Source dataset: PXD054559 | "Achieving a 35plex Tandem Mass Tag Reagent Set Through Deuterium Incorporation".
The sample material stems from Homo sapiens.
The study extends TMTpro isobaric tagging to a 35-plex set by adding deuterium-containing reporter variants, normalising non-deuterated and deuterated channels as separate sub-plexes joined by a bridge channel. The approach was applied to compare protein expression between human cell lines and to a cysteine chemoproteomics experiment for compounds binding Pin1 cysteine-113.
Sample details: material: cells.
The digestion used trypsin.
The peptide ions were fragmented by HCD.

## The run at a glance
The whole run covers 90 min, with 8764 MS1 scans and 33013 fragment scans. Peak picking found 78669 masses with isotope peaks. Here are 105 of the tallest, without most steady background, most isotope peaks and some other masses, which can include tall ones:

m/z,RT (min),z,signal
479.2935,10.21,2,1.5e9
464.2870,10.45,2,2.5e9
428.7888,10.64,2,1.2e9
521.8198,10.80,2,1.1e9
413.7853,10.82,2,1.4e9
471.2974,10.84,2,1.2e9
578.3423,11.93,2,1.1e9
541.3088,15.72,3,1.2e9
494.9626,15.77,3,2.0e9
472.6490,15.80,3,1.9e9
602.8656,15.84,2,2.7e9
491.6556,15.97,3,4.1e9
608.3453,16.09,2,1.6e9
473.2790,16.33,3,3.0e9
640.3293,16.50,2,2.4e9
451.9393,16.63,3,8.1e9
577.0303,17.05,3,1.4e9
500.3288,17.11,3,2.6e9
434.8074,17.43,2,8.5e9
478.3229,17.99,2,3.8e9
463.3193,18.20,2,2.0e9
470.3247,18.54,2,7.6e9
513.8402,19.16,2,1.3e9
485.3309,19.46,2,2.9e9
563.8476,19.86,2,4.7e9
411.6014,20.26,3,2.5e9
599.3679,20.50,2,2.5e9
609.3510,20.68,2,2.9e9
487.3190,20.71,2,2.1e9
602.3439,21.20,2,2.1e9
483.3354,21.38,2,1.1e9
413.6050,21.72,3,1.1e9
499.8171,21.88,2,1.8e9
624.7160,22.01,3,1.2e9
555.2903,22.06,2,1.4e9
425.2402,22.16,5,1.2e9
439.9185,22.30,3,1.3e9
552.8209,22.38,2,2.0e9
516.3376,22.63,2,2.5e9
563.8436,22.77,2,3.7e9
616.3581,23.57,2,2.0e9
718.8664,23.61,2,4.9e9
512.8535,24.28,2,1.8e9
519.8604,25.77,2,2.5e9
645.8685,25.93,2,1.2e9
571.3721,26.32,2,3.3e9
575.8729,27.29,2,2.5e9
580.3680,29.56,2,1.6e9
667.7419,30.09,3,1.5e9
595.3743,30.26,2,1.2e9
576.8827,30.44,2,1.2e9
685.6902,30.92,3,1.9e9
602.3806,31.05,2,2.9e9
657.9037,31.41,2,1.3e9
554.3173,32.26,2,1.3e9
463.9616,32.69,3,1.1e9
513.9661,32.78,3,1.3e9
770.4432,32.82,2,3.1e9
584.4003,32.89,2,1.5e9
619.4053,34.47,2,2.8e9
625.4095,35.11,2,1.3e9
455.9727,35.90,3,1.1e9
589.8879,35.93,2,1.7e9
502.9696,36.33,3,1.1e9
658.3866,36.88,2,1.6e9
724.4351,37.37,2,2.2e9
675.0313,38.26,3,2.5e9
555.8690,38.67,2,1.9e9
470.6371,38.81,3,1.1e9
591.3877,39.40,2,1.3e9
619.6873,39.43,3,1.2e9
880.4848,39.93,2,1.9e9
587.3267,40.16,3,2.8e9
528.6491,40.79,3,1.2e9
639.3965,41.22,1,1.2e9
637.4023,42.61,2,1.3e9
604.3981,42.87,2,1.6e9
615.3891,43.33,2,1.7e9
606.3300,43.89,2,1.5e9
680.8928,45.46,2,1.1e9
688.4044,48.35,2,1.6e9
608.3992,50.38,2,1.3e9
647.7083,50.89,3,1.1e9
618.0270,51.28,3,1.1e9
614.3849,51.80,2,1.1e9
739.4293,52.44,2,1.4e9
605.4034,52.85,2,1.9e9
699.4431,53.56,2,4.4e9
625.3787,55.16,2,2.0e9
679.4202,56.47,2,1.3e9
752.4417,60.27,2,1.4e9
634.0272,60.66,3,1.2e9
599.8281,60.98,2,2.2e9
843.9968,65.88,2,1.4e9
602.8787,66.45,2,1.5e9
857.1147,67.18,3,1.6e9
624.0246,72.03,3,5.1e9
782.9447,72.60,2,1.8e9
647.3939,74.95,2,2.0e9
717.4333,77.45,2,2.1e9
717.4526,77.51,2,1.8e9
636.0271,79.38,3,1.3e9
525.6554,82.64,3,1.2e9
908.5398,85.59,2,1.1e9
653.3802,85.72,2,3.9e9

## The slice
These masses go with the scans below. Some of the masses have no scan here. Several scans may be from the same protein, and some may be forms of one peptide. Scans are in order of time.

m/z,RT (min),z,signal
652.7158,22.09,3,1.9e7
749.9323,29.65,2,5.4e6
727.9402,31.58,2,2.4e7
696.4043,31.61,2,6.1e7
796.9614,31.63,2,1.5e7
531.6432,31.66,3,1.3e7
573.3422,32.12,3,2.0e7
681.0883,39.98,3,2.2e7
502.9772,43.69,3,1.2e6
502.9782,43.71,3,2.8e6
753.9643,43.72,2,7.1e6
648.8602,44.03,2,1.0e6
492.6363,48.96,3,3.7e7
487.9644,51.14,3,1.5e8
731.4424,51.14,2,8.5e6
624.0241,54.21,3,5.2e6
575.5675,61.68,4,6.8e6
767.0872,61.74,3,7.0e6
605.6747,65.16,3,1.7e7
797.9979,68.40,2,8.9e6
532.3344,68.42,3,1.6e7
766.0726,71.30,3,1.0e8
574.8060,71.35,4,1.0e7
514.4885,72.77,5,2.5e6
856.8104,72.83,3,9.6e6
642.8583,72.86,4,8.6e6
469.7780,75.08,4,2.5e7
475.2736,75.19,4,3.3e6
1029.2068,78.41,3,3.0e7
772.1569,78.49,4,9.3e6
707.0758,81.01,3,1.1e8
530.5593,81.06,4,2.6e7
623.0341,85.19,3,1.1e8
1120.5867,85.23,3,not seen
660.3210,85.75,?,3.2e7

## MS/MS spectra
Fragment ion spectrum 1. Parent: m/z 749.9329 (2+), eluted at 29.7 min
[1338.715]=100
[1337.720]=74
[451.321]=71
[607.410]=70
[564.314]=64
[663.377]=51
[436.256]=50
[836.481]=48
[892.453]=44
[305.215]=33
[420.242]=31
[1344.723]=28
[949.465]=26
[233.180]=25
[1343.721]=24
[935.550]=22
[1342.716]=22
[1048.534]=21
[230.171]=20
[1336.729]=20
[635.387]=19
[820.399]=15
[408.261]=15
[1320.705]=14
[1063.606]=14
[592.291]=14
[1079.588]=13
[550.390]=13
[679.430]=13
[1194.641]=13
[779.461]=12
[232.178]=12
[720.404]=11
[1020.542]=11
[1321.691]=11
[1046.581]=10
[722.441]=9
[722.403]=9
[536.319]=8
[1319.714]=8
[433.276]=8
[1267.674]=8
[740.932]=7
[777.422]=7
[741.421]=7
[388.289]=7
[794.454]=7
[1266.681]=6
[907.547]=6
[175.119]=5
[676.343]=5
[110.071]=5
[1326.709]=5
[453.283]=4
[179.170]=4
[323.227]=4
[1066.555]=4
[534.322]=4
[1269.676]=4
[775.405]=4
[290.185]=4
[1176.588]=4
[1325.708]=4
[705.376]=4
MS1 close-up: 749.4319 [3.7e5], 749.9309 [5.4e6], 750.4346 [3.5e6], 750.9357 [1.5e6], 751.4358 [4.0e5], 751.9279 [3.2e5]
Peptide call: (tmtpro)-MQVGGDGVK(tmtpro)
Estimated probability: 99%
Source protein: Neuroblast differentiation-associated protein AHNAK (AHNAK, Q09666)
Ions assigned: cleaved tag 305.215; a(1) 408.261; b(1) 436.256; y(1) 451.321; a(2) 536.319; y(2) 550.390; b(2) 564.314; y(3) 607.410; a(3) 635.387; b(3) 663.377; b(4) 720.404; y(4) 722.441; p-H2O++ 740.932; p-NH3++ 741.421; b(5) 777.422; y(5) 779.461; y(6) 836.481; b(6) 892.453; y(7) 935.550; b(7) 949.465; a(8) 1020.542; y(8)-NH3 1046.581; b(8) 1048.534; y(8) 1063.606

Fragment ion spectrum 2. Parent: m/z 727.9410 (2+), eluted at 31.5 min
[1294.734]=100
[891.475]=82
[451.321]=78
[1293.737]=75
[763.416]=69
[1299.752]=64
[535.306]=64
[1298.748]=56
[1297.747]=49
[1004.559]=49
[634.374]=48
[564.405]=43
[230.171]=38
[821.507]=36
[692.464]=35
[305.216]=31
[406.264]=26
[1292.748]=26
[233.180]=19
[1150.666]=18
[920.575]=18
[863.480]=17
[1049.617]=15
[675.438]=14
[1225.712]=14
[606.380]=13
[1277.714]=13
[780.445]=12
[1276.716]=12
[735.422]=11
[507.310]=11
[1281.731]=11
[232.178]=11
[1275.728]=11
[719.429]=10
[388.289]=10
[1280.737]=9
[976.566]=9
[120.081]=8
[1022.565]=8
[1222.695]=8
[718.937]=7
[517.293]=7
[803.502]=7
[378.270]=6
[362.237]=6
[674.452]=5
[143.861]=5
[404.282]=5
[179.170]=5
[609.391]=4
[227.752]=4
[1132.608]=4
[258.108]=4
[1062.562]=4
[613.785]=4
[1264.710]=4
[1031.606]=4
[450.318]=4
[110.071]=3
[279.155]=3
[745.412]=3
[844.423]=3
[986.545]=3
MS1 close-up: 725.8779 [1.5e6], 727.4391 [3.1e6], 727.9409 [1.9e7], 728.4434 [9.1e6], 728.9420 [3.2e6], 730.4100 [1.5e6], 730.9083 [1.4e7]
Peptide call: (tmtpro)-TEVEQLK(tmtpro)
Estimated probability: 99%
Source protein: MORC family CW-type zinc finger protein 3 (MORC3, Q14149) (or a close relative)
Ions assigned: int. EQ 258.108; cleaved tag 305.216; a(1) 378.270; b(1) 406.264; y(1) 451.321; a(2) 507.310; b(2)-H2O 517.293; b(2) 535.306; y(2) 564.405; a(3) 606.380; b(3) 634.374; y(3)-H2O 674.452; y(3)-NH3 675.438; y(3) 692.464; p-H2O++ 718.937; p-NH3++ 719.429; a(4) 735.422; b(4)-H2O 745.412; b(4) 763.416; y(4)-H2O 803.502; y(4) 821.507; a(5) 863.480; b(5) 891.475; y(5) 920.575; a(6) 976.566; b(6)-H2O 986.545; b(6) 1004.559; y(6)-H2O 1031.606; y(6) 1049.617

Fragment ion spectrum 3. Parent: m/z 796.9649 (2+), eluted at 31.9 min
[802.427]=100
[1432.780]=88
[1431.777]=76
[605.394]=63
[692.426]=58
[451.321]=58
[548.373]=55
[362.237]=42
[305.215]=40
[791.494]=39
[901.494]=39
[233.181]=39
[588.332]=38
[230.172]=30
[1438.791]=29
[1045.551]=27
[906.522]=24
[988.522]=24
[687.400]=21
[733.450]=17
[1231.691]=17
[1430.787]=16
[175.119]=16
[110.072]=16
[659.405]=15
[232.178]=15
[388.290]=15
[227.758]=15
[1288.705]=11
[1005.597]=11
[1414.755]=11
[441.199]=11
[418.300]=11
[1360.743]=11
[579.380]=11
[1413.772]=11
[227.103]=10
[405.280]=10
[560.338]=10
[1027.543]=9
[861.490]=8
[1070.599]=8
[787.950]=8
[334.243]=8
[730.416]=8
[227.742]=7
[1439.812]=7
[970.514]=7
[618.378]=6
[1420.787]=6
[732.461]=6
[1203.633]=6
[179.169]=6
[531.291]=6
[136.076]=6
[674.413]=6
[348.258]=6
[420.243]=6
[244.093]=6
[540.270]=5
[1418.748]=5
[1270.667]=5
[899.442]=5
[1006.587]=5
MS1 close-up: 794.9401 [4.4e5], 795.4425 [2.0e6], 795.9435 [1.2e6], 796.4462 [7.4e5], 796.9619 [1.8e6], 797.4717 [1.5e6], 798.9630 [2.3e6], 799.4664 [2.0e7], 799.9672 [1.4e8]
Peptide call: (tmtpro)-GPEVDVSGPK(tmtpro)
Estimated probability: 99%
Source protein: Neuroblast differentiation-associated protein AHNAK (AHNAK, Q09666)
Ions assigned: int. PE 227.103; cleaved tag 305.215; a(1) 334.243; b(1) 362.237; int. PEVD 441.199; y(1) 451.321; int. PEVDV 540.270; y(2) 548.373; a(3) 560.338; b(3) 588.332; y(3) 605.394; a(4) 659.405; y(4)-H2O 674.413; b(4) 687.400; y(4) 692.426; p-H2O++ 787.950; y(5) 791.494; b(5) 802.427; b(6) 901.494; y(6) 906.522; b(7)-H2O 970.514; b(7) 988.522; y(7) 1005.597; b(8)-H2O 1027.543; b(8) 1045.551; y(9) 1231.691

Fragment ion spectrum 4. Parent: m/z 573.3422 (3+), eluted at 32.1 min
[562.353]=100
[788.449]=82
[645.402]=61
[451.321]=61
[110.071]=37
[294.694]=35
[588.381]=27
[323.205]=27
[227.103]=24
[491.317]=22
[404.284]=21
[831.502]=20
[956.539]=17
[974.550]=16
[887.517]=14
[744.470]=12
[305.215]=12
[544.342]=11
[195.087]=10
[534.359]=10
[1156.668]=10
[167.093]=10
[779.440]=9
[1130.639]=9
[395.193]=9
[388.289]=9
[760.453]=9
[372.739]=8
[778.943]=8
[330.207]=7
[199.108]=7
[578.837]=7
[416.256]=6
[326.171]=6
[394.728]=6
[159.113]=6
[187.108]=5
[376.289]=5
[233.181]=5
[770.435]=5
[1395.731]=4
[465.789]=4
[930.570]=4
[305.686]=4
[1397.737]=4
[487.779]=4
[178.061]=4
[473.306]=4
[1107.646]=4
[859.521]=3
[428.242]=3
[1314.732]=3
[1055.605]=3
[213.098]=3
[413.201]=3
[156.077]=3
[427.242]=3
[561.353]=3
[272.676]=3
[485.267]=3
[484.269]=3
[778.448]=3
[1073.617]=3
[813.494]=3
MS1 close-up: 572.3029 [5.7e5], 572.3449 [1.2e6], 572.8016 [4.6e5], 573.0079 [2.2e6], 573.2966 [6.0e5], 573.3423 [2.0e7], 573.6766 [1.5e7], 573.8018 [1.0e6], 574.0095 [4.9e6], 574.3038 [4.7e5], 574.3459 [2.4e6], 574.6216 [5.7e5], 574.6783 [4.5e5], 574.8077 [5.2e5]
Peptide call: (tmtpro)-VSAPEVSVGHK(tmtpro)
Estimated probability: 99%
Source protein: Neuroblast differentiation-associated protein AHNAK (AHNAK, Q09666)
Ions assigned: imm H 110.071; int. VS-CO 159.113; int. GH-CO 167.093; int. VS 187.108; int. GH 195.087; int. PE-CO 199.108; int. PE 227.103; y(2)++ 294.694; cleaved tag 305.215; y(3)++ 323.205; int. PEV 326.171; y(4)++ 372.739; a(1) 376.289; b(1) 404.284; int. PEVS 413.201; y(5)++ 416.256; y(1) 451.321; y(6)++ 465.789; b(2)-H2O 473.306; b(2) 491.317; a(3) 534.359; b(3)-H2O 544.342; b(3) 562.353; y(8)++ 578.837; y(2) 588.381; y(3) 645.402; y(4) 744.470; a(5) 760.453; b(5)-H2O 770.435; b(5) 788.449; y(5)-H2O 813.494; y(5) 831.502; a(6) 859.521; b(6) 887.517; y(6) 930.570; b(7)-H2O 956.539; b(7) 974.550; b(8)-H2O 1055.605; b(8) 1073.617; b(9) 1130.639; y(8) 1156.668; y(10) 1314.732

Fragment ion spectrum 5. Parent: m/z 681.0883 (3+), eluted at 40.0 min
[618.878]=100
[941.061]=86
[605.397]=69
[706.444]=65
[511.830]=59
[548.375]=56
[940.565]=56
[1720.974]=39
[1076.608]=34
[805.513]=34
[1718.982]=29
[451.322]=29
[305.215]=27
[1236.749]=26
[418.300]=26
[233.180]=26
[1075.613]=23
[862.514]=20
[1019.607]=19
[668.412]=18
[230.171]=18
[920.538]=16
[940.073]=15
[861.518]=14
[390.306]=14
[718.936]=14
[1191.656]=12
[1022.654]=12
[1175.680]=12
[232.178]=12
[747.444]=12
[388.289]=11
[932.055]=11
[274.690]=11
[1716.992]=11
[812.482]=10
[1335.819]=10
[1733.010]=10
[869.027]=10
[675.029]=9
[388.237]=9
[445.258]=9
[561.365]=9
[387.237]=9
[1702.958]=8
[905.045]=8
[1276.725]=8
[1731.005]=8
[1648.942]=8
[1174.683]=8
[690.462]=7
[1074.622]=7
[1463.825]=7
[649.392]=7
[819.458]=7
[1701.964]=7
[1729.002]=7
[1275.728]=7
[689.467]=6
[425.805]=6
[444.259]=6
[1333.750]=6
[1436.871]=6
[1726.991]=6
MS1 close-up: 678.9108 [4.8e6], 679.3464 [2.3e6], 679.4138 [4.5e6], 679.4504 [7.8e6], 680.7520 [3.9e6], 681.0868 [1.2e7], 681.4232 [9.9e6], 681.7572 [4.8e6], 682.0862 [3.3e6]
Peptide call: (tmtpro)-IK(tmtpro)GDVDVTGPK(tmtpro)
Estimated probability: 99%
Source protein: Neuroblast differentiation-associated protein AHNAK (AHNAK, Q09666)
Ions assigned: y(2)++ 274.690; cleaved tag 305.215; a(1) 390.306; b(1) 418.300; b(2)++ 425.805; y(1) 451.322; b(4)++ 511.830; y(2) 548.375; b(5)++ 561.365; y(3) 605.397; b(6)++ 618.878; b(7)++ 668.412; y(4) 706.444; b(8)++ 718.936; b(9)++ 747.444; y(5) 805.513; y(10)++ 812.482; y(6) 920.538; y(7) 1019.607; b(4) 1022.654; y(9) 1191.656; b(6) 1236.749; b(7) 1335.819; b(8) 1436.871

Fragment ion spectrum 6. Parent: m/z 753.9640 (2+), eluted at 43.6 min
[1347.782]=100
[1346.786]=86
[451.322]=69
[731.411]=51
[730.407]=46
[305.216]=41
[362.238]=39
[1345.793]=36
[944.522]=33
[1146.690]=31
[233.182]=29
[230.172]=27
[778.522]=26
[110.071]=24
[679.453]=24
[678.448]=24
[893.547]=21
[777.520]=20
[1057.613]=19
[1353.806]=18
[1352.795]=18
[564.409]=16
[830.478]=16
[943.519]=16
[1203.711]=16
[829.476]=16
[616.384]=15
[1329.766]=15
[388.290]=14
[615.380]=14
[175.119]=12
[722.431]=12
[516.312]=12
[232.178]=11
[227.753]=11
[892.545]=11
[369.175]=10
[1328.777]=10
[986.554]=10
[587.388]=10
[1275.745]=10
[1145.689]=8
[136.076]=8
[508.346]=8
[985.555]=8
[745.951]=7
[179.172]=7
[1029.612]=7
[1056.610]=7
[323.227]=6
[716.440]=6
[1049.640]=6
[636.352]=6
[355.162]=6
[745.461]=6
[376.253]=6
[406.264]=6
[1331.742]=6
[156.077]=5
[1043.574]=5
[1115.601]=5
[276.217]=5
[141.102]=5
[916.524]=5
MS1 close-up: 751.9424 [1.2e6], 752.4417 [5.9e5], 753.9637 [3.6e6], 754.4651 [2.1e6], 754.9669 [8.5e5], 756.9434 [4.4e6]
Peptide call: (tmtpro)-GPGVDVNLK(tmtpro)
Estimated probability: 99%
Source protein: Neuroblast differentiation-associated protein AHNAK (AHNAK, Q09666)
Ions assigned: cleaved tag 305.216; b(1) 362.238; int. PGVD 369.175; y(1) 451.322; b(3) 516.312; y(2) 564.409; a(4) 587.388; b(4) 615.380; y(3) 678.448; b(5) 730.407; y(4) 777.520; b(6) 829.476; b(6) 13C 830.478; y(5) 892.545; b(7) 943.519; b(8) 1056.610; y(8) 1145.689

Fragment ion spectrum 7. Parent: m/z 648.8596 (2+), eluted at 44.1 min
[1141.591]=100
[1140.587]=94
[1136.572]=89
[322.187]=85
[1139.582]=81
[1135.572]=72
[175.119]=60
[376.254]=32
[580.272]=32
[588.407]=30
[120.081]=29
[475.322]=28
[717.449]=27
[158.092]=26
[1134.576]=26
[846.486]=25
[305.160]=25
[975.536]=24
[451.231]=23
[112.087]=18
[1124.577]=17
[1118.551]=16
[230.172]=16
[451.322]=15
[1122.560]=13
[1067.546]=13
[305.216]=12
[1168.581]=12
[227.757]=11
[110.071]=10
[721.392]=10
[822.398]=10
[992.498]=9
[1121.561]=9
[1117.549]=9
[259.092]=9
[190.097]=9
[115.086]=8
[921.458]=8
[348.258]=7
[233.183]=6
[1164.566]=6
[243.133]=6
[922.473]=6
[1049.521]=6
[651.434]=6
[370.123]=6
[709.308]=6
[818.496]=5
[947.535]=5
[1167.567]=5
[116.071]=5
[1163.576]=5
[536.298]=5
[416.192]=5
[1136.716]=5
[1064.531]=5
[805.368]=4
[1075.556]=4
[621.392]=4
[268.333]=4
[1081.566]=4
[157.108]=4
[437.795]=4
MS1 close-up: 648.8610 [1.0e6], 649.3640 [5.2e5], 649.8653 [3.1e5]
Peptide call: (tmtpro)-AVLEEEFR
Estimated probability: 99%
Source protein: Protein rogdi homolog (ROGDI, Q9GZN7)
Ions assigned: imm R-NH3 112.087; imm F 120.081; y(1)-H2O 157.108; y(1)-NH3 158.092; y(1) 175.119; y(2)-NH3 305.160; cleaved tag 305.216; y(2) 322.187; a(1) 348.258; b(1) 376.254; y(3) 451.231; b(2) 475.322; y(4) 580.272; b(3) 588.407; y(5) 709.308; b(4) 717.449; y(6)-NH3 805.368; a(5) 818.496; y(6) 822.398; b(5) 846.486; y(7) 921.458; a(6) 947.535; b(6) 975.536

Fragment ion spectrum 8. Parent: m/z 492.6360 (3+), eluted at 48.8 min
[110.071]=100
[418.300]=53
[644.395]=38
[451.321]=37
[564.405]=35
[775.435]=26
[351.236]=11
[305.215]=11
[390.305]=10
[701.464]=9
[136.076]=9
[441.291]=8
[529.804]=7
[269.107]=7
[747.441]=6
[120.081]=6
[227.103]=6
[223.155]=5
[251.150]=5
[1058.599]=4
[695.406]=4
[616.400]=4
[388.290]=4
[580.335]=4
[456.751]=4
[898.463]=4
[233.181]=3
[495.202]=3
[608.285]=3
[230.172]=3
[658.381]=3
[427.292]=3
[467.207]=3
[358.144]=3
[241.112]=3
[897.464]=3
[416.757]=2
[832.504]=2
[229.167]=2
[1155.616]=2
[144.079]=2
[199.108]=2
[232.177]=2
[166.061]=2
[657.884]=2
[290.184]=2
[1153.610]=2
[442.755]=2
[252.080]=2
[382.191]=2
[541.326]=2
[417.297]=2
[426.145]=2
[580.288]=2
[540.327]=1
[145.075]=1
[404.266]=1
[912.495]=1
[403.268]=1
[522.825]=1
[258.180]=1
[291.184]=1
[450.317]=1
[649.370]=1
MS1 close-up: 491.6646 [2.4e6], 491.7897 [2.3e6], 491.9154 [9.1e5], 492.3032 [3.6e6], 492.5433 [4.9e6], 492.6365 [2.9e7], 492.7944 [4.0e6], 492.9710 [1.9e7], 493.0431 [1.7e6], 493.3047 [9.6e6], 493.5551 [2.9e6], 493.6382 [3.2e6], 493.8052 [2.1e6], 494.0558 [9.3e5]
Peptide call: (tmtpro)-IPEMHLK(tmtpro)
Estimated probability: 99%
Source protein: Neuroblast differentiation-associated protein AHNAK (AHNAK, Q09666)
Ions assigned: imm H 110.071; int. PE-CO 199.108; int. HL-CO 223.155; int. PE 227.103; int. MH-CO 241.112; int. HL 251.150; int. MH 269.107; cleaved tag 305.215; y(3)++ 351.236; int. PEM 358.144; int. MHL 382.191; a(1) 390.305; y(4)++ 416.757; b(1) 418.300; y(1) 451.321; b(5)++ 456.751; int. PEMH 495.202; y(6)++ 529.804; y(2) 564.405; int. PEMHL 608.285; a(3) 616.400; b(3) 644.395; y(3) 701.464; a(4) 747.441; b(4) 775.435; y(4) 832.504; b(5) 912.495; y(6) 1058.599

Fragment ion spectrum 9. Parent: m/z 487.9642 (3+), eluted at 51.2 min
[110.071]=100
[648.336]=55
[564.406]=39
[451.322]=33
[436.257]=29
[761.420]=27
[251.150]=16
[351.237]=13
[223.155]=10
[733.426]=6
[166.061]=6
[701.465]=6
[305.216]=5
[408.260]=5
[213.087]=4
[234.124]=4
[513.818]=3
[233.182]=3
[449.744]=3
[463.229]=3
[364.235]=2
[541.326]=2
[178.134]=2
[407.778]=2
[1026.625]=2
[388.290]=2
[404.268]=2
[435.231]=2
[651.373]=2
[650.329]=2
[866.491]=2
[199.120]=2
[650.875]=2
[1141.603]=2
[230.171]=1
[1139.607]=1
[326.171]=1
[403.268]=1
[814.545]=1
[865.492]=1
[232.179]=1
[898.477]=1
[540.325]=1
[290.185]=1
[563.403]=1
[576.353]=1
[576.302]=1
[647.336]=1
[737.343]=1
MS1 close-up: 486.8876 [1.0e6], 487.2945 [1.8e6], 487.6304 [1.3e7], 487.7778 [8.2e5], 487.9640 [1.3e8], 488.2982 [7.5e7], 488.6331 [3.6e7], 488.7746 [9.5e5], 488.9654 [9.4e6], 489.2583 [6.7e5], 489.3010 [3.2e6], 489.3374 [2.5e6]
Peptide call: (tmtpro)-MPDLHLK(tmtpro)
Estimated probability: 99%
Source protein: Neuroblast differentiation-associated protein AHNAK (AHNAK, Q09666)
Ions assigned: imm H 110.071; int. PD 213.087; int. LH-CO 223.155; int. LH 251.150; cleaved tag 305.216; int. PDL 326.171; y(3)++ 351.237; int. LHL 364.235; y(4)++ 407.778; a(1) 408.260; b(1) 436.257; b(5)++ 449.744; y(1) 451.322; int. PDLH 463.229; y(6)++ 513.818; y(2) 564.406; b(3) 648.336; y(3) 701.465; a(4) 733.426; b(4) 761.420; y(4) 814.545; b(5) 898.477; y(6) 1026.625

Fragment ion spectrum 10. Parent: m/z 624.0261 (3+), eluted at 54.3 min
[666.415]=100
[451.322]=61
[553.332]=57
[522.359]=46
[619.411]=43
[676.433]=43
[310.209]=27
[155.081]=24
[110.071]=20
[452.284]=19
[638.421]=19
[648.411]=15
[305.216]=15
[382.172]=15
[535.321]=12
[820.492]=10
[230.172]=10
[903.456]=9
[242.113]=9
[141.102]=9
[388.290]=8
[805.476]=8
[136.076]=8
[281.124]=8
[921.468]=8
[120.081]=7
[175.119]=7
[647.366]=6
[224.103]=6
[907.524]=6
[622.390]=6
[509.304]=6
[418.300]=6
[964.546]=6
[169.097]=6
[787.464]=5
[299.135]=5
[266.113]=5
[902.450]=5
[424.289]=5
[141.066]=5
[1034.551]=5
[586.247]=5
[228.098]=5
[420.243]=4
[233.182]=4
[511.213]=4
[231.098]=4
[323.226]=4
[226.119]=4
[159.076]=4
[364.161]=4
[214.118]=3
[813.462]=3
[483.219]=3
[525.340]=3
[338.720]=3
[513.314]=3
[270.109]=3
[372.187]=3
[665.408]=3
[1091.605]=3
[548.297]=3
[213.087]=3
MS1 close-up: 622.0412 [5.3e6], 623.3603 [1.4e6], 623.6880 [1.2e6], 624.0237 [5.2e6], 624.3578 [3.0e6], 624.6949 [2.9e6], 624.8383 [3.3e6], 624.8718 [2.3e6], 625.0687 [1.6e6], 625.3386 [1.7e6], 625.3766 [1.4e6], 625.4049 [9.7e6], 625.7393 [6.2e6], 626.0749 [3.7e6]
Peptide call: (tmtpro)-FTLPGSGTEGPAK(tmtpro)
Estimated probability: 99%
Source protein: Protein rogdi homolog (ROGDI, Q9GZN7)
Ions assigned: imm F 120.081; int. GT-H2O 141.066; int. PA-CO 141.102; int. PG 155.081; int. GT 159.076; int. PA 169.097; int. TE-H2O 213.087; int. PGS-H2O 224.103; int. GPA 226.119; int. TE 231.098; int. PGS 242.113; int. PGSG 299.135; cleaved tag 305.216; y(3)++ 310.209; y(4)++ 338.720; a(1) 424.289; y(1) 451.322; b(1) 452.284; y(2) 522.359; a(2) 525.340; b(2)-H2O 535.321; b(2) 553.332; y(3) 619.411; a(3) 638.421; b(3)-H2O 648.411; b(3) 666.415; y(4) 676.433; y(5)-H2O 787.464; y(5) 805.476; b(5) 820.492; b(6) 907.524; b(7) 964.546

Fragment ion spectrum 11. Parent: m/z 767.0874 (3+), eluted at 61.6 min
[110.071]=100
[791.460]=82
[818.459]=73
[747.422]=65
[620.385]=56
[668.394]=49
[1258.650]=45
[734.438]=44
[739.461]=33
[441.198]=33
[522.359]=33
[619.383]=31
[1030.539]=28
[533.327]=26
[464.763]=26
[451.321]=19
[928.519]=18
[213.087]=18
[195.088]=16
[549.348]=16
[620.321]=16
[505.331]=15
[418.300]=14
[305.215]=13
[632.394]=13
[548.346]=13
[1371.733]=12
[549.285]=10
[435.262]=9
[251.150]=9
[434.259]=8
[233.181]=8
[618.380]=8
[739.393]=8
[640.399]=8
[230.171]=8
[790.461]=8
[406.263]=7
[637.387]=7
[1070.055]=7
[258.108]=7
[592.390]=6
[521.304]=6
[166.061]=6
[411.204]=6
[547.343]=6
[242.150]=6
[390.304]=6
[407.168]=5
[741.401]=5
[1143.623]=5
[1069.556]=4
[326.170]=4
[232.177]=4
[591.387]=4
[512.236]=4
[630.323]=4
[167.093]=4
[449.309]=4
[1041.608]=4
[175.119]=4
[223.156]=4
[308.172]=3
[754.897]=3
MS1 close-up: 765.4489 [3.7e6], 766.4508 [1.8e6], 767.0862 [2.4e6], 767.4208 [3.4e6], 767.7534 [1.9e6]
Peptide call: (tmtpro)-IDVDAPDIDIHGPDAK(tmtpro)
Estimated probability: 99%
Source protein: Neuroblast differentiation-associated protein AHNAK (AHNAK, Q09666)
Ions assigned: imm H 110.071; int. HG-CO 167.093; int. HG 195.088; int. PD 213.087; int. IH-CO 223.156; int. IH 251.150; cleaved tag 305.215; int. IHG 308.172; int. PDI 326.170; a(1) 390.304; int. HGPD 407.168; b(1) 418.300; int. PDID 441.198; y(1) 451.321; y(6)++ 464.763; a(2) 505.331; y(7)++ 521.304; y(2) 522.359; b(2) 533.327; b(3) 632.394; y(3) 637.387; y(4) 734.438; y(11)++ 741.401; b(4) 747.422; b(11)++ 754.897; a(5) 790.461; y(5) 791.460; b(5) 818.459; y(6) 928.519; b(7) 1030.539; y(7) 1041.608; b(8) 1143.623; b(9) 1258.650; b(10) 1371.733

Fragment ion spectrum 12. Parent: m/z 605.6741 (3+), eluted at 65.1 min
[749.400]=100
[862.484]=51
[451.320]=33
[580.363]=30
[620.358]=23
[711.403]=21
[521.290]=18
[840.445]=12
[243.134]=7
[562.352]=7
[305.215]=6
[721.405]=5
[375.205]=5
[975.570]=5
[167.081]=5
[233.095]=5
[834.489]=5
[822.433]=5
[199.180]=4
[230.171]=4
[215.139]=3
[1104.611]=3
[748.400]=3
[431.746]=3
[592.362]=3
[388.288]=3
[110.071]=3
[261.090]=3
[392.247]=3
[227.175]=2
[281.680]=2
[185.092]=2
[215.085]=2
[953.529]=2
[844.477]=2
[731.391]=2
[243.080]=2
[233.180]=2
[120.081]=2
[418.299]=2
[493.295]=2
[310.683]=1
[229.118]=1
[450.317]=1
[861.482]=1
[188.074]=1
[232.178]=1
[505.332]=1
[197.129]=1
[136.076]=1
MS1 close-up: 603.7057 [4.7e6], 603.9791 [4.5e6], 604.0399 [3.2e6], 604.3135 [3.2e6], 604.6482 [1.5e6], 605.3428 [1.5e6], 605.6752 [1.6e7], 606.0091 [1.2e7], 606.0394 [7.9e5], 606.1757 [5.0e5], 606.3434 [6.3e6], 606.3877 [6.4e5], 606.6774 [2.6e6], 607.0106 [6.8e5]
Peptide call: (tmtpro)-SEVELLEMEK(tmtpro)
Estimated probability: 99%
Source protein: MORC family CW-type zinc finger protein 3 (MORC3, Q14149)
Ions assigned: int. LL-CO 199.180; int. EL-CO 215.139; int. LL 227.175; int. EV 229.118; int. EM-CO 233.095; int. EM-H2O 243.080; int. EL 243.134; int. EM 261.090; y(2)-H2O++ 281.680; cleaved tag 305.215; b(1) 392.247; y(1) 451.320; a(2) 493.295; b(2) 521.290; y(2)-H2O 562.352; y(2) 580.363; a(3) 592.362; b(3) 620.358; y(3) 711.403; a(4) 721.405; b(4)-H2O 731.391; b(4) 749.400; y(4)-H2O 822.433; a(5) 834.489; y(4) 840.445; b(5)-H2O 844.477; b(5) 862.484; y(5) 953.529; b(6) 975.570; b(7) 1104.611

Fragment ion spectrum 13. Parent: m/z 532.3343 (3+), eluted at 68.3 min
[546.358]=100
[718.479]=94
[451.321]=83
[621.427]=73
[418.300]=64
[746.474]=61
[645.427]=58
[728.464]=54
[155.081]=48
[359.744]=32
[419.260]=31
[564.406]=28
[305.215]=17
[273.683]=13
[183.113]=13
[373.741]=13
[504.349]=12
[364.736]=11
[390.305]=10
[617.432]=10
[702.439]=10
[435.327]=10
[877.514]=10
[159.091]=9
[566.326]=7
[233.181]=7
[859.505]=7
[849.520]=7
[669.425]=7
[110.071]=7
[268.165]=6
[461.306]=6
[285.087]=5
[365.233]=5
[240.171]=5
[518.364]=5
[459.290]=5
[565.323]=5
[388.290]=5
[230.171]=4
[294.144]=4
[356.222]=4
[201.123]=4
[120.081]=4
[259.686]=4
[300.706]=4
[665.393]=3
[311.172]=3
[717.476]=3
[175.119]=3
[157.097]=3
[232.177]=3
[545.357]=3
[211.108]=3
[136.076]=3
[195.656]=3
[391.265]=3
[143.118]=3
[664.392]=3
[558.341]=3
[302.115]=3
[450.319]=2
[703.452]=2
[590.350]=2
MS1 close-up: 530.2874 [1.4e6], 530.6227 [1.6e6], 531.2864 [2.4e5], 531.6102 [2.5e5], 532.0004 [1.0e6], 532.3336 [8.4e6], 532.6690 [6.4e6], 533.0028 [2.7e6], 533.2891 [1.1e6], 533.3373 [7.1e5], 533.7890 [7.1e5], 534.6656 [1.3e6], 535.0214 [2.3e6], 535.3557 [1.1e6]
Peptide call: (tmtpro)-LQVTMPGIK(tmtpro)
Estimated probability: 99%
Source protein: Neuroblast differentiation-associated protein AHNAK (AHNAK, Q09666)
Ions assigned: int. PG 155.081; int. VT-H2O 183.113; int. VT 201.123; int. PGI 268.165; cleaved tag 305.215; y(4)++ 359.744; a(1) 390.305; b(1) 418.300; y(1) 451.321; a(2) 518.364; b(2) 546.358; y(2) 564.406; a(3) 617.432; y(3) 621.427; b(3) 645.427; y(4) 718.479; b(4)-H2O 728.464; b(4) 746.474; y(5) 849.520; b(5)-H2O 859.505; b(5) 877.514

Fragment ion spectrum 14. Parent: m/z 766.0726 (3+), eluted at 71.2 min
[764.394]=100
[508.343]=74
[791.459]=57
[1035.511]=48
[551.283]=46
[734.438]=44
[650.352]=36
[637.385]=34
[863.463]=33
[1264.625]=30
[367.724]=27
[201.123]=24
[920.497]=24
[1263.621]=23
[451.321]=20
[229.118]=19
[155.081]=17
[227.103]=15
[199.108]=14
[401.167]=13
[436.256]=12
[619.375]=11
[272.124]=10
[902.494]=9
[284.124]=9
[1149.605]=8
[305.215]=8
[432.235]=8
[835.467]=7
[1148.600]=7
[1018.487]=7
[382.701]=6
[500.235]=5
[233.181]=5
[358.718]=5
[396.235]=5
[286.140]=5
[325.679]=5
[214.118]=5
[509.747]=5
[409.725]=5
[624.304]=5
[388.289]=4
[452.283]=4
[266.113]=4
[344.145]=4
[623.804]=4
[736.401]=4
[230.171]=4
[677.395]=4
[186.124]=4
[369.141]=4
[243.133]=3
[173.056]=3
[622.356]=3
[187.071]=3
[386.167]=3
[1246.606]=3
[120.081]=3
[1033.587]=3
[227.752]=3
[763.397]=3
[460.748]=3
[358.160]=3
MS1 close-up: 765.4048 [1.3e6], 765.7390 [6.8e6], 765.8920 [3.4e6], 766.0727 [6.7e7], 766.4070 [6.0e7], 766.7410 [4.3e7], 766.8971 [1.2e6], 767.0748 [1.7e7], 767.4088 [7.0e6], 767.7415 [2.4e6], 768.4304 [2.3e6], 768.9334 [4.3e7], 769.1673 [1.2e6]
Peptide call: (tmtpro)-MDVNVGDIDIEGPEGK(tmtpro)
Estimated probability: 99%
Source protein: Neuroblast differentiation-associated protein AHNAK (AHNAK, Q09666)
Ions assigned: int. GP 155.081; int. GD 173.056; int. VN-CO 186.124; int. EG 187.071; int. PE-CO 199.108; int. DI-CO 201.123; int. VN 214.118; int. PE 227.103; int. DI 229.118; int. IE 243.133; int. EGP-H2O 266.113; int. VGD 272.124; int. EGP 284.124; int. GDI 286.140; cleaved tag 305.215; int. DID 344.145; int. DIE 358.160; y(4)-H2O++ 358.718; y(4)++ 367.724; int. NVGD 386.167; y(5)++ 396.235; int. GDID 401.167; b(1) 436.256; y(1) 451.321; y(2) 508.343; b(2) 551.283; y(3)-H2O 619.375; a(3) 622.356; y(3) 637.385; b(3) 650.352; y(4) 734.438; a(4) 736.401; b(4) 764.394; y(5) 791.459; a(5) 835.467; b(5) 863.463; y(6)-H2O 902.494; b(7)-NH3 1018.487; y(7) 1033.587; b(7) 1035.511; b(8) 1148.600; b(8) 13C 1149.605; b(9)-NH3 1246.606; b(9) 1263.621; b(9) 13C 1264.625

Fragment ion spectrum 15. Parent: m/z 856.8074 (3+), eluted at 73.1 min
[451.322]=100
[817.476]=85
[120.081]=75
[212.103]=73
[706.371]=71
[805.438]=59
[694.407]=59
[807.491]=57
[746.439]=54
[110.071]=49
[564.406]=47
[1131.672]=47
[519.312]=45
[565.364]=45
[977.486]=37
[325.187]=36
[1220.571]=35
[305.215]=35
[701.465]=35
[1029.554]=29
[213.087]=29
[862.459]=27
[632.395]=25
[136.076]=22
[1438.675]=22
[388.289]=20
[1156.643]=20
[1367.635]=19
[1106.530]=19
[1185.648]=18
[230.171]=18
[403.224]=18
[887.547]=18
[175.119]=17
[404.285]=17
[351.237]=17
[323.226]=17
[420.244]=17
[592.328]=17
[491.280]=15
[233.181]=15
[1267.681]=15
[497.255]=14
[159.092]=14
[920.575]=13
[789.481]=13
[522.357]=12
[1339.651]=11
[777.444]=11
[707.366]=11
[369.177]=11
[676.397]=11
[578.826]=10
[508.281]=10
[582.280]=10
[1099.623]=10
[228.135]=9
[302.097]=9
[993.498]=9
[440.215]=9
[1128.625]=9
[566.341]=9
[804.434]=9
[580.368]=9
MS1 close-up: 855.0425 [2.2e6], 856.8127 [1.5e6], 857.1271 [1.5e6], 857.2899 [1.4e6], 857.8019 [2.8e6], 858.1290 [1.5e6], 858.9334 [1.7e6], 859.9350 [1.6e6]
Peptide call: (tmtpro)-VDINAPDVGVQGPDWHLK(tmtpro)
Estimated probability: 99%
Source protein: Neuroblast differentiation-associated protein AHNAK (AHNAK, Q09666)
Ions assigned: imm H 110.071; imm W 159.092; cleaved tag 305.215; y(3)++ 351.237; int. PDVG 369.177; b(1) 404.285; y(1) 451.322; b(2) 519.312; y(2) 564.406; y(7)++ 578.826; b(3) 632.395; y(3) 701.465; b(4) 746.439; a(5) 789.481; b(5) 817.476; y(4) 887.547; b(7) 1029.554; y(6) 1099.623; b(8) 1128.625; y(7) 1156.643; b(9) 1185.648; b(10)-NH3 1267.681

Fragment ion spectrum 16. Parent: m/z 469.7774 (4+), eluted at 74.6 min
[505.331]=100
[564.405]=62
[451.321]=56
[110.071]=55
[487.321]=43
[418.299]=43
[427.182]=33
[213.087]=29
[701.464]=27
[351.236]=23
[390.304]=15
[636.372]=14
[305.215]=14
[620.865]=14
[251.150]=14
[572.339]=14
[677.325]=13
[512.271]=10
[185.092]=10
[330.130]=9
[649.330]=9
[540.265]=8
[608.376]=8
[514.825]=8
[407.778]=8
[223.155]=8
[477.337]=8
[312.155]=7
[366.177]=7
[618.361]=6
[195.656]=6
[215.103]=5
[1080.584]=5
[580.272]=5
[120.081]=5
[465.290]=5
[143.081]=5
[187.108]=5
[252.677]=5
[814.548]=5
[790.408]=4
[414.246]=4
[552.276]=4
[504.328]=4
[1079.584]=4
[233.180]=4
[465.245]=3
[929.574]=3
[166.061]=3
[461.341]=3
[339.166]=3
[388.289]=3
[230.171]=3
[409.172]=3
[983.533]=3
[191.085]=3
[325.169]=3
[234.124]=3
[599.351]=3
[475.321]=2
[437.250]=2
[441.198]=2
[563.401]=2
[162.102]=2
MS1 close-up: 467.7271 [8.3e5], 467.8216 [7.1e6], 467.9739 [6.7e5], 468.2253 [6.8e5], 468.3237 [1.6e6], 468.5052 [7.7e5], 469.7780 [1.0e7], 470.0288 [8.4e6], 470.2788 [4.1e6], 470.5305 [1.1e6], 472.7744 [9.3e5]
Peptide call: (tmtpro)-ISMPDVDLHLK(tmtpro)
Estimated probability: 99%
Source protein: Neuroblast differentiation-associated protein AHNAK (AHNAK, Q09666)
Ions assigned: imm H 110.071; int. PD-CO 185.092; int. DV-CO 187.108; int. PD 213.087; int. DV 215.103; int. LH-CO 223.155; int. LH 251.150; cleaved tag 305.215; int. PDV 312.155; int. DVD 330.130; y(3)++ 351.236; int. DLH 366.177; a(1) 390.304; y(4)++ 407.778; y(8)+++ 414.246; b(1) 418.299; int. PDVD 427.182; y(1) 451.321; int. VDLH 465.245; y(5)++ 465.290; a(2) 477.337; b(2)-H2O 487.321; b(2) 505.331; y(6)++ 514.825; int. PDVDL 540.265; y(2) 564.405; y(7)++ 572.339; a(3) 608.376; b(3)-H2O 618.361; y(8)++ 620.865; b(3) 636.372; int. PDVDLH 677.325; y(3) 701.464; y(4) 814.548; y(5) 929.574

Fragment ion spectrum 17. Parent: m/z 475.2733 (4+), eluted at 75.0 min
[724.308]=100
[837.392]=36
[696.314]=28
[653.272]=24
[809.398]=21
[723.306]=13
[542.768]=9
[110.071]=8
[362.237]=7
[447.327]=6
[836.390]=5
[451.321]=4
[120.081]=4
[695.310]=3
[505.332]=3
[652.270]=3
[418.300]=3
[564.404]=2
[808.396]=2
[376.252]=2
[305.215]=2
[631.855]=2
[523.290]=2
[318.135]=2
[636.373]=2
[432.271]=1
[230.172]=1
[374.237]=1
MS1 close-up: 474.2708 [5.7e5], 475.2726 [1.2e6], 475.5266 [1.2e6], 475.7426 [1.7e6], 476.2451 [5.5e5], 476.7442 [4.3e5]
Peptide call: (tmtpro)-ISMPDVDLHLK(tmtpro), carrying a sodium ion in place of a proton (+21.982 Da) at an undetermined site
Estimated probability: 40%
Source protein: Neuroblast differentiation-associated protein AHNAK (AHNAK, Q09666), if the peptide is right
Ions assigned: imm H 110.071; cleaved tag 305.215; b(1) 418.300; y(1) 451.321; b(2) 505.332; y(2) 564.404; y(8)++ 631.855; b(3) 636.373

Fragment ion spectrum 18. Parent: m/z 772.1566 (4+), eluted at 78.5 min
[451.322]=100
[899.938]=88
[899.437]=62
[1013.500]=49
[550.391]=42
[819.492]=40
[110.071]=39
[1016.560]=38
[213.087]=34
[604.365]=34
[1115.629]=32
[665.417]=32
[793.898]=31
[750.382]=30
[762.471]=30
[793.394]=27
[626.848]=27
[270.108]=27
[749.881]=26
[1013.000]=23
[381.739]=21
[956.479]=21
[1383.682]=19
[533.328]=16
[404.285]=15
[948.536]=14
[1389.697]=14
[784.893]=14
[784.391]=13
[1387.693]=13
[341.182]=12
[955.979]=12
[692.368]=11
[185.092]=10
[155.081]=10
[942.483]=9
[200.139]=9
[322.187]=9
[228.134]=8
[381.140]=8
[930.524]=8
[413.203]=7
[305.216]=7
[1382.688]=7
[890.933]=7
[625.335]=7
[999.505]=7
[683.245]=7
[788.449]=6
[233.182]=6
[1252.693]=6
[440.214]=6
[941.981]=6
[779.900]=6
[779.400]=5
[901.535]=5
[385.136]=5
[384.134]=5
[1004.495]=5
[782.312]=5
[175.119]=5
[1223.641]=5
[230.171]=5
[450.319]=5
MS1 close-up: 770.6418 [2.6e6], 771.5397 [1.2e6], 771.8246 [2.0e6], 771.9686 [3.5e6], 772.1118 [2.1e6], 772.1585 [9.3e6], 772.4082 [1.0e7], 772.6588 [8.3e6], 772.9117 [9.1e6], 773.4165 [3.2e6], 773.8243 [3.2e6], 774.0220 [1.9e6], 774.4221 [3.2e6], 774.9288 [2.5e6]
Peptide call: (tmtpro)-VEAPSLDVHMDSPDINIEGPDVK(tmtpro)
Estimated probability: 99%
Source protein: Neuroblast differentiation-associated protein AHNAK (AHNAK, Q09666)
Ions assigned: imm H 110.071; int. GP 155.081; int. PS 185.092; int. IN-CO 200.139; int. PD 213.087; int. IN 228.134; int. GPD 270.108; cleaved tag 305.216; y(4)++ 381.739; int. HMD 384.134; b(1) 404.285; int. PSLD 413.203; int. PDIN 440.214; y(1) 451.322; b(2) 533.328; y(2) 550.391; b(3) 604.365; b(9)++ 626.848; y(3) 665.417; b(10)++ 692.368; b(11)++ 749.881; b(11)++ 13C 750.382; y(4) 762.471; b(12)-H2O++ 784.391; b(12)-H2O++ 13C 784.893; b(5) 788.449; b(12)++ 793.394; b(12)++ 13C 793.898; y(5) 819.492; b(14)++ 899.437; b(14)++ 13C 899.938; b(6) 901.535; y(6)-H2O 930.524; y(6) 948.536; b(15)++ 955.979; b(15)++ 13C 956.479; b(16)-NH3++ 1004.495; b(16)++ 1013.000; b(16)++ 13C 1013.500; b(7) 1016.560; b(8) 1115.629; b(9) 1252.693

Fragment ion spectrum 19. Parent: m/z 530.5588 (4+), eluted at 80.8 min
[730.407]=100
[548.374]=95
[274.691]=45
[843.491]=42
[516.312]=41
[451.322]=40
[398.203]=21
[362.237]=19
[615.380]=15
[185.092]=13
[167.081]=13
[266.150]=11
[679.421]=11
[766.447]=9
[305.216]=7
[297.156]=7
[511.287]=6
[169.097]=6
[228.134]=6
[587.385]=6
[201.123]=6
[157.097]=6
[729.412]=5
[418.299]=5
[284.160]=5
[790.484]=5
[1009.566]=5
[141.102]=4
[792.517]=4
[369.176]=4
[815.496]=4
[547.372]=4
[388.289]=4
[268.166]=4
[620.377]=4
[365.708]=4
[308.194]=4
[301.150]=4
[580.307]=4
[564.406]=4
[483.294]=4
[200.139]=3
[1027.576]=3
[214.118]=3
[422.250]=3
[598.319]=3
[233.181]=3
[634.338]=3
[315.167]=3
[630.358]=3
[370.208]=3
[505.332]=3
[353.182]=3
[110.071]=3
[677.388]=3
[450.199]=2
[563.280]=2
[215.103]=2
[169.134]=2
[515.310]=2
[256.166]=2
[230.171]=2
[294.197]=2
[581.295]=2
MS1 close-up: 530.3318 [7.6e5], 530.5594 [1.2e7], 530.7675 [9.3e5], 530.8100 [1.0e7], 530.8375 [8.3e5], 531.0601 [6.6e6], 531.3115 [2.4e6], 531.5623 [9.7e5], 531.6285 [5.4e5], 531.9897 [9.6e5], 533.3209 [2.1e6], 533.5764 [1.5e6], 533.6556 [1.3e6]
Peptide call: (tmtpro)-GPGVDLPSVNLSMPK(tmtpro)
Estimated probability: 99%
Source protein: Neuroblast differentiation-associated protein AHNAK (AHNAK, Q09666)
Ions assigned: int. GV 157.097; int. PS-H2O 167.081; int. PS 185.092; int. NL-CO 200.139; int. LS 201.123; int. VN 214.118; int. VD 215.103; int. NL 228.134; int. PSV-H2O 266.150; y(2)++ 274.691; int. PSV 284.160; int. NLS-H2O 297.156; int. SVN 301.150; cleaved tag 305.216; int. NLS 315.167; b(1) 362.237; int. PGVD 369.176; int. PSVN 398.203; y(1) 451.322; int. PSVNL 511.287; b(3) 516.312; y(2) 548.374; a(4) 587.385; int. PSVNLS 598.319; b(4) 615.380; y(9)-NH3++ 630.358; y(3) 679.421; b(5) 730.407; y(4) 766.447; a(6) 815.496; b(6) 843.491; b(8)-H2O 1009.566; b(8) 1027.576

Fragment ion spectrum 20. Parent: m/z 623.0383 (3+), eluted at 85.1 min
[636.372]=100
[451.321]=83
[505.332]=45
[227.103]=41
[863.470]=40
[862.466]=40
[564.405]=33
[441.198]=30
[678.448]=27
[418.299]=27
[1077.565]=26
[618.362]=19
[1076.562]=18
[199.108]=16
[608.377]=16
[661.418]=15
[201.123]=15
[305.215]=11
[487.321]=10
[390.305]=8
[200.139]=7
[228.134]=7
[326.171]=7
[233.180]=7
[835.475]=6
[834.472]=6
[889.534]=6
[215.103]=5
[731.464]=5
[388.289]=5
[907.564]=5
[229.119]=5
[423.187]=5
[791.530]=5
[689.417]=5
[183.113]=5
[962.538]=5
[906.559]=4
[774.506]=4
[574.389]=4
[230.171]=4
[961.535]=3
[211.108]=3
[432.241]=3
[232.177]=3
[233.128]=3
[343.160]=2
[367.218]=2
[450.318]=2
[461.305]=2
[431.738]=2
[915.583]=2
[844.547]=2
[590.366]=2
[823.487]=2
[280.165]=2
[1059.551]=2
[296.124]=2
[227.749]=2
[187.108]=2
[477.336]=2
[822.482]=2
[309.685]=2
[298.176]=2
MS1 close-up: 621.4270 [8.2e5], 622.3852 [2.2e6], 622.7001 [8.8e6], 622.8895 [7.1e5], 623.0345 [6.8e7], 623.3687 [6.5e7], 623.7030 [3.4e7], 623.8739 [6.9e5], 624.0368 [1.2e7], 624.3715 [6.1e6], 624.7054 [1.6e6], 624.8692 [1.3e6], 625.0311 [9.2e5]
Peptide call: (tmtpro)-ISMPEVDLNLK(tmtpro)
Estimated probability: 90%
Source protein: Neuroblast differentiation-associated protein AHNAK (AHNAK, Q09666)
Ions assigned: int. VD-CO 187.108; int. PE-CO 199.108; int. LN-CO 200.139; int. EV-CO 201.123; int. EV-H2O 211.108; int. VD 215.103; int. PE 227.103; int. LN 228.134; int. EV 229.119; cleaved tag 305.215; int. PEV 326.171; int. DLN 343.160; a(1) 390.305; b(1) 418.299; int. PEVD 441.198; y(1) 451.321; a(2) 477.336; b(2)-H2O 487.321; b(2) 505.332; y(2) 564.405; a(3) 608.377; b(3)-H2O 618.362; b(3) 636.372; y(3)-NH3 661.418; y(3) 678.448; y(4)-NH3 774.506; y(4) 791.530; a(5) 834.472; a(5) 13C 835.475; b(5) 862.466; b(5) 13C 863.470; y(5)-NH3 889.534; y(5) 906.559; y(5) 13C 907.564; b(6) 961.535; b(7) 1076.562

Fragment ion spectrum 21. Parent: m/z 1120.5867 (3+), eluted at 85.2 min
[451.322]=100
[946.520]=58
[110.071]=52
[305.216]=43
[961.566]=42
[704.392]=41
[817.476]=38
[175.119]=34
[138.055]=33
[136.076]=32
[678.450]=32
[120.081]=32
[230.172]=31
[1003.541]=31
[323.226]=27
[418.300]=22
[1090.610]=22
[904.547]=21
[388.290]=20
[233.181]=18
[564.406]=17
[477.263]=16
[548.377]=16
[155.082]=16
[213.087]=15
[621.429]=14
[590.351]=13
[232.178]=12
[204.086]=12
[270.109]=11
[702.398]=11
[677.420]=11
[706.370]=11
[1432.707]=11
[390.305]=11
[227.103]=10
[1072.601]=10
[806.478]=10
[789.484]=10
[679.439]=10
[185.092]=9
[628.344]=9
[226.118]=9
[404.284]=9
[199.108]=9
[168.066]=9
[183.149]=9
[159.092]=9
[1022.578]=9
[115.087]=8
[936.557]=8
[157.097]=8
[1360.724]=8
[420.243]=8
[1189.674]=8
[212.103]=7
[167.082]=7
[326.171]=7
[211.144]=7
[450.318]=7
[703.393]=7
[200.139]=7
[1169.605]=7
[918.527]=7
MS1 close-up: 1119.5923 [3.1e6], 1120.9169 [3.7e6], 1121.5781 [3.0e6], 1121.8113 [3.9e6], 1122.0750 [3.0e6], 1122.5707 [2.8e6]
Peptide call: (tmtpro)-GDINIEGPSMNIEGPDLNVEGPEGGLK(tmtpro)
Estimated probability: 99%
Source protein: Neuroblast differentiation-associated protein AHNAK (AHNAK, Q09666)
Ions assigned: int. GP 155.082; int. PS-CO 157.097; int. PS-H2O 167.082; int. PS 185.092; int. PE-CO 199.108; int. PD 213.087; int. PE 227.103; int. GPD 270.109; cleaved tag 305.216; int. PDL 326.171; y(1) 451.322; b(2) 477.263; y(2) 564.406; b(3) 590.351; y(3) 621.429; y(4) 678.450; b(4) 704.392; y(5)-H2O 789.484; b(5) 817.476; y(6) 904.547; a(6) 918.527; b(6) 946.520; y(7) 961.566; b(7) 1003.541; y(8)-H2O 1072.601; y(8) 1090.610; b(9)-H2O 1169.605; y(9) 1189.674; b(11) 1432.707

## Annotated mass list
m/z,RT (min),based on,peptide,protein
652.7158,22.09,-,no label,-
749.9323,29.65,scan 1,(tmtpro)-MQVGGDGVK(tmtpro),AHNAK
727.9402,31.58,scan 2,(tmtpro)-TEVEQLK(tmtpro),MORC3 (or a close relative)
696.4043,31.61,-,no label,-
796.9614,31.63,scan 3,(tmtpro)-GPEVDVSGPK(tmtpro),AHNAK
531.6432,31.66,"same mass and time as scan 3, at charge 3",(tmtpro)-GPEVDVSGPK(tmtpro),AHNAK
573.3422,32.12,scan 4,(tmtpro)-VSAPEVSVGHK(tmtpro),AHNAK
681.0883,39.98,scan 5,(tmtpro)-IK(tmtpro)GDVDVTGPK(tmtpro),AHNAK
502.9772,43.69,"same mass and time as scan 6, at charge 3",(tmtpro)-GPGVDVNLK(tmtpro),AHNAK
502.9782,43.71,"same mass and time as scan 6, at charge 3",(tmtpro)-GPGVDVNLK(tmtpro),AHNAK
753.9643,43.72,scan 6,(tmtpro)-GPGVDVNLK(tmtpro),AHNAK
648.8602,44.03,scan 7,(tmtpro)-AVLEEEFR,ROGDI
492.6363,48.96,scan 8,(tmtpro)-IPEMHLK(tmtpro),AHNAK
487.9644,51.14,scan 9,(tmtpro)-MPDLHLK(tmtpro),AHNAK
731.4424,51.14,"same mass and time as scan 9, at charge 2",(tmtpro)-MPDLHLK(tmtpro),AHNAK
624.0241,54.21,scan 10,(tmtpro)-FTLPGSGTEGPAK(tmtpro),ROGDI
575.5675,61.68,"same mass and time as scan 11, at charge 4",(tmtpro)-IDVDAPDIDIHGPDAK(tmtpro),AHNAK
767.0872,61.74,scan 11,(tmtpro)-IDVDAPDIDIHGPDAK(tmtpro),AHNAK
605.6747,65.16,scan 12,(tmtpro)-SEVELLEMEK(tmtpro),MORC3
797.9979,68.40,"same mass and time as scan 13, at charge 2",(tmtpro)-LQVTMPGIK(tmtpro),AHNAK
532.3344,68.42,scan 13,(tmtpro)-LQVTMPGIK(tmtpro),AHNAK
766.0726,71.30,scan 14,(tmtpro)-MDVNVGDIDIEGPEGK(tmtpro),AHNAK
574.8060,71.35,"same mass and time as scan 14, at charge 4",(tmtpro)-MDVNVGDIDIEGPEGK(tmtpro),AHNAK
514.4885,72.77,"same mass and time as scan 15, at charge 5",(tmtpro)-VDINAPDVGVQGPDWHLK(tmtpro),AHNAK
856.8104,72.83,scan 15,(tmtpro)-VDINAPDVGVQGPDWHLK(tmtpro),AHNAK
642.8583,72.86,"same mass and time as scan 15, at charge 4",(tmtpro)-VDINAPDVGVQGPDWHLK(tmtpro),AHNAK
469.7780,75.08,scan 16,(tmtpro)-ISMPDVDLHLK(tmtpro),AHNAK
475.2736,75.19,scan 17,(tmtpro)-ISMPDVDLHLK(tmtpro) + a sodium ion in place of a proton (+21.982 Da) (site open) (only a guess),"AHNAK, if the peptide is right"
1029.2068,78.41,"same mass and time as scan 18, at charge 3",(tmtpro)-VEAPSLDVHMDSPDINIEGPDVK(tmtpro),AHNAK
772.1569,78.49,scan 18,(tmtpro)-VEAPSLDVHMDSPDINIEGPDVK(tmtpro),AHNAK
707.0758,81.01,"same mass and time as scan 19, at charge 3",(tmtpro)-GPGVDLPSVNLSMPK(tmtpro),AHNAK
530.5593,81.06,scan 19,(tmtpro)-GPGVDLPSVNLSMPK(tmtpro),AHNAK
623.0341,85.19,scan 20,(tmtpro)-ISMPEVDLNLK(tmtpro),AHNAK
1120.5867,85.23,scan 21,(tmtpro)-GDINIEGPSMNIEGPDLNVEGPEGGLK(tmtpro),AHNAK
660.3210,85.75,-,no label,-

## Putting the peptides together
- Scans 1, 3, 4, 5, 6, 8, 9, 11, 13, 14, 15, 16, 18, 19, 20 and 21: 16 peptides of Neuroblast differentiation-associated protein AHNAK (AHNAK, Q09666). These scans cover residues 244-252, 331-341, 818-828, 1620-1635, 2620-2637, 2849-2859, 3260-3275, 3331-3340, 3501-3527, 3735-3741, 4119-4125, 4129-4139, 4949-4971, 5282-5296, 5338-5346 and 5435-5443 of its 5890 residues. Scan 17 may belong here too.
- Scans 2 and 12: 2 peptides of MORC family CW-type zinc finger protein 3 (MORC3, Q14149). These scans cover residues 835-844 and 856-862 of its 939 residues. 1 of the peptides could also come from a close relative.
- Scans 7 and 10: 2 peptides of Protein rogdi homolog (ROGDI, Q9GZN7). These scans cover residues 13-20 and 45-57 of its 287 residues.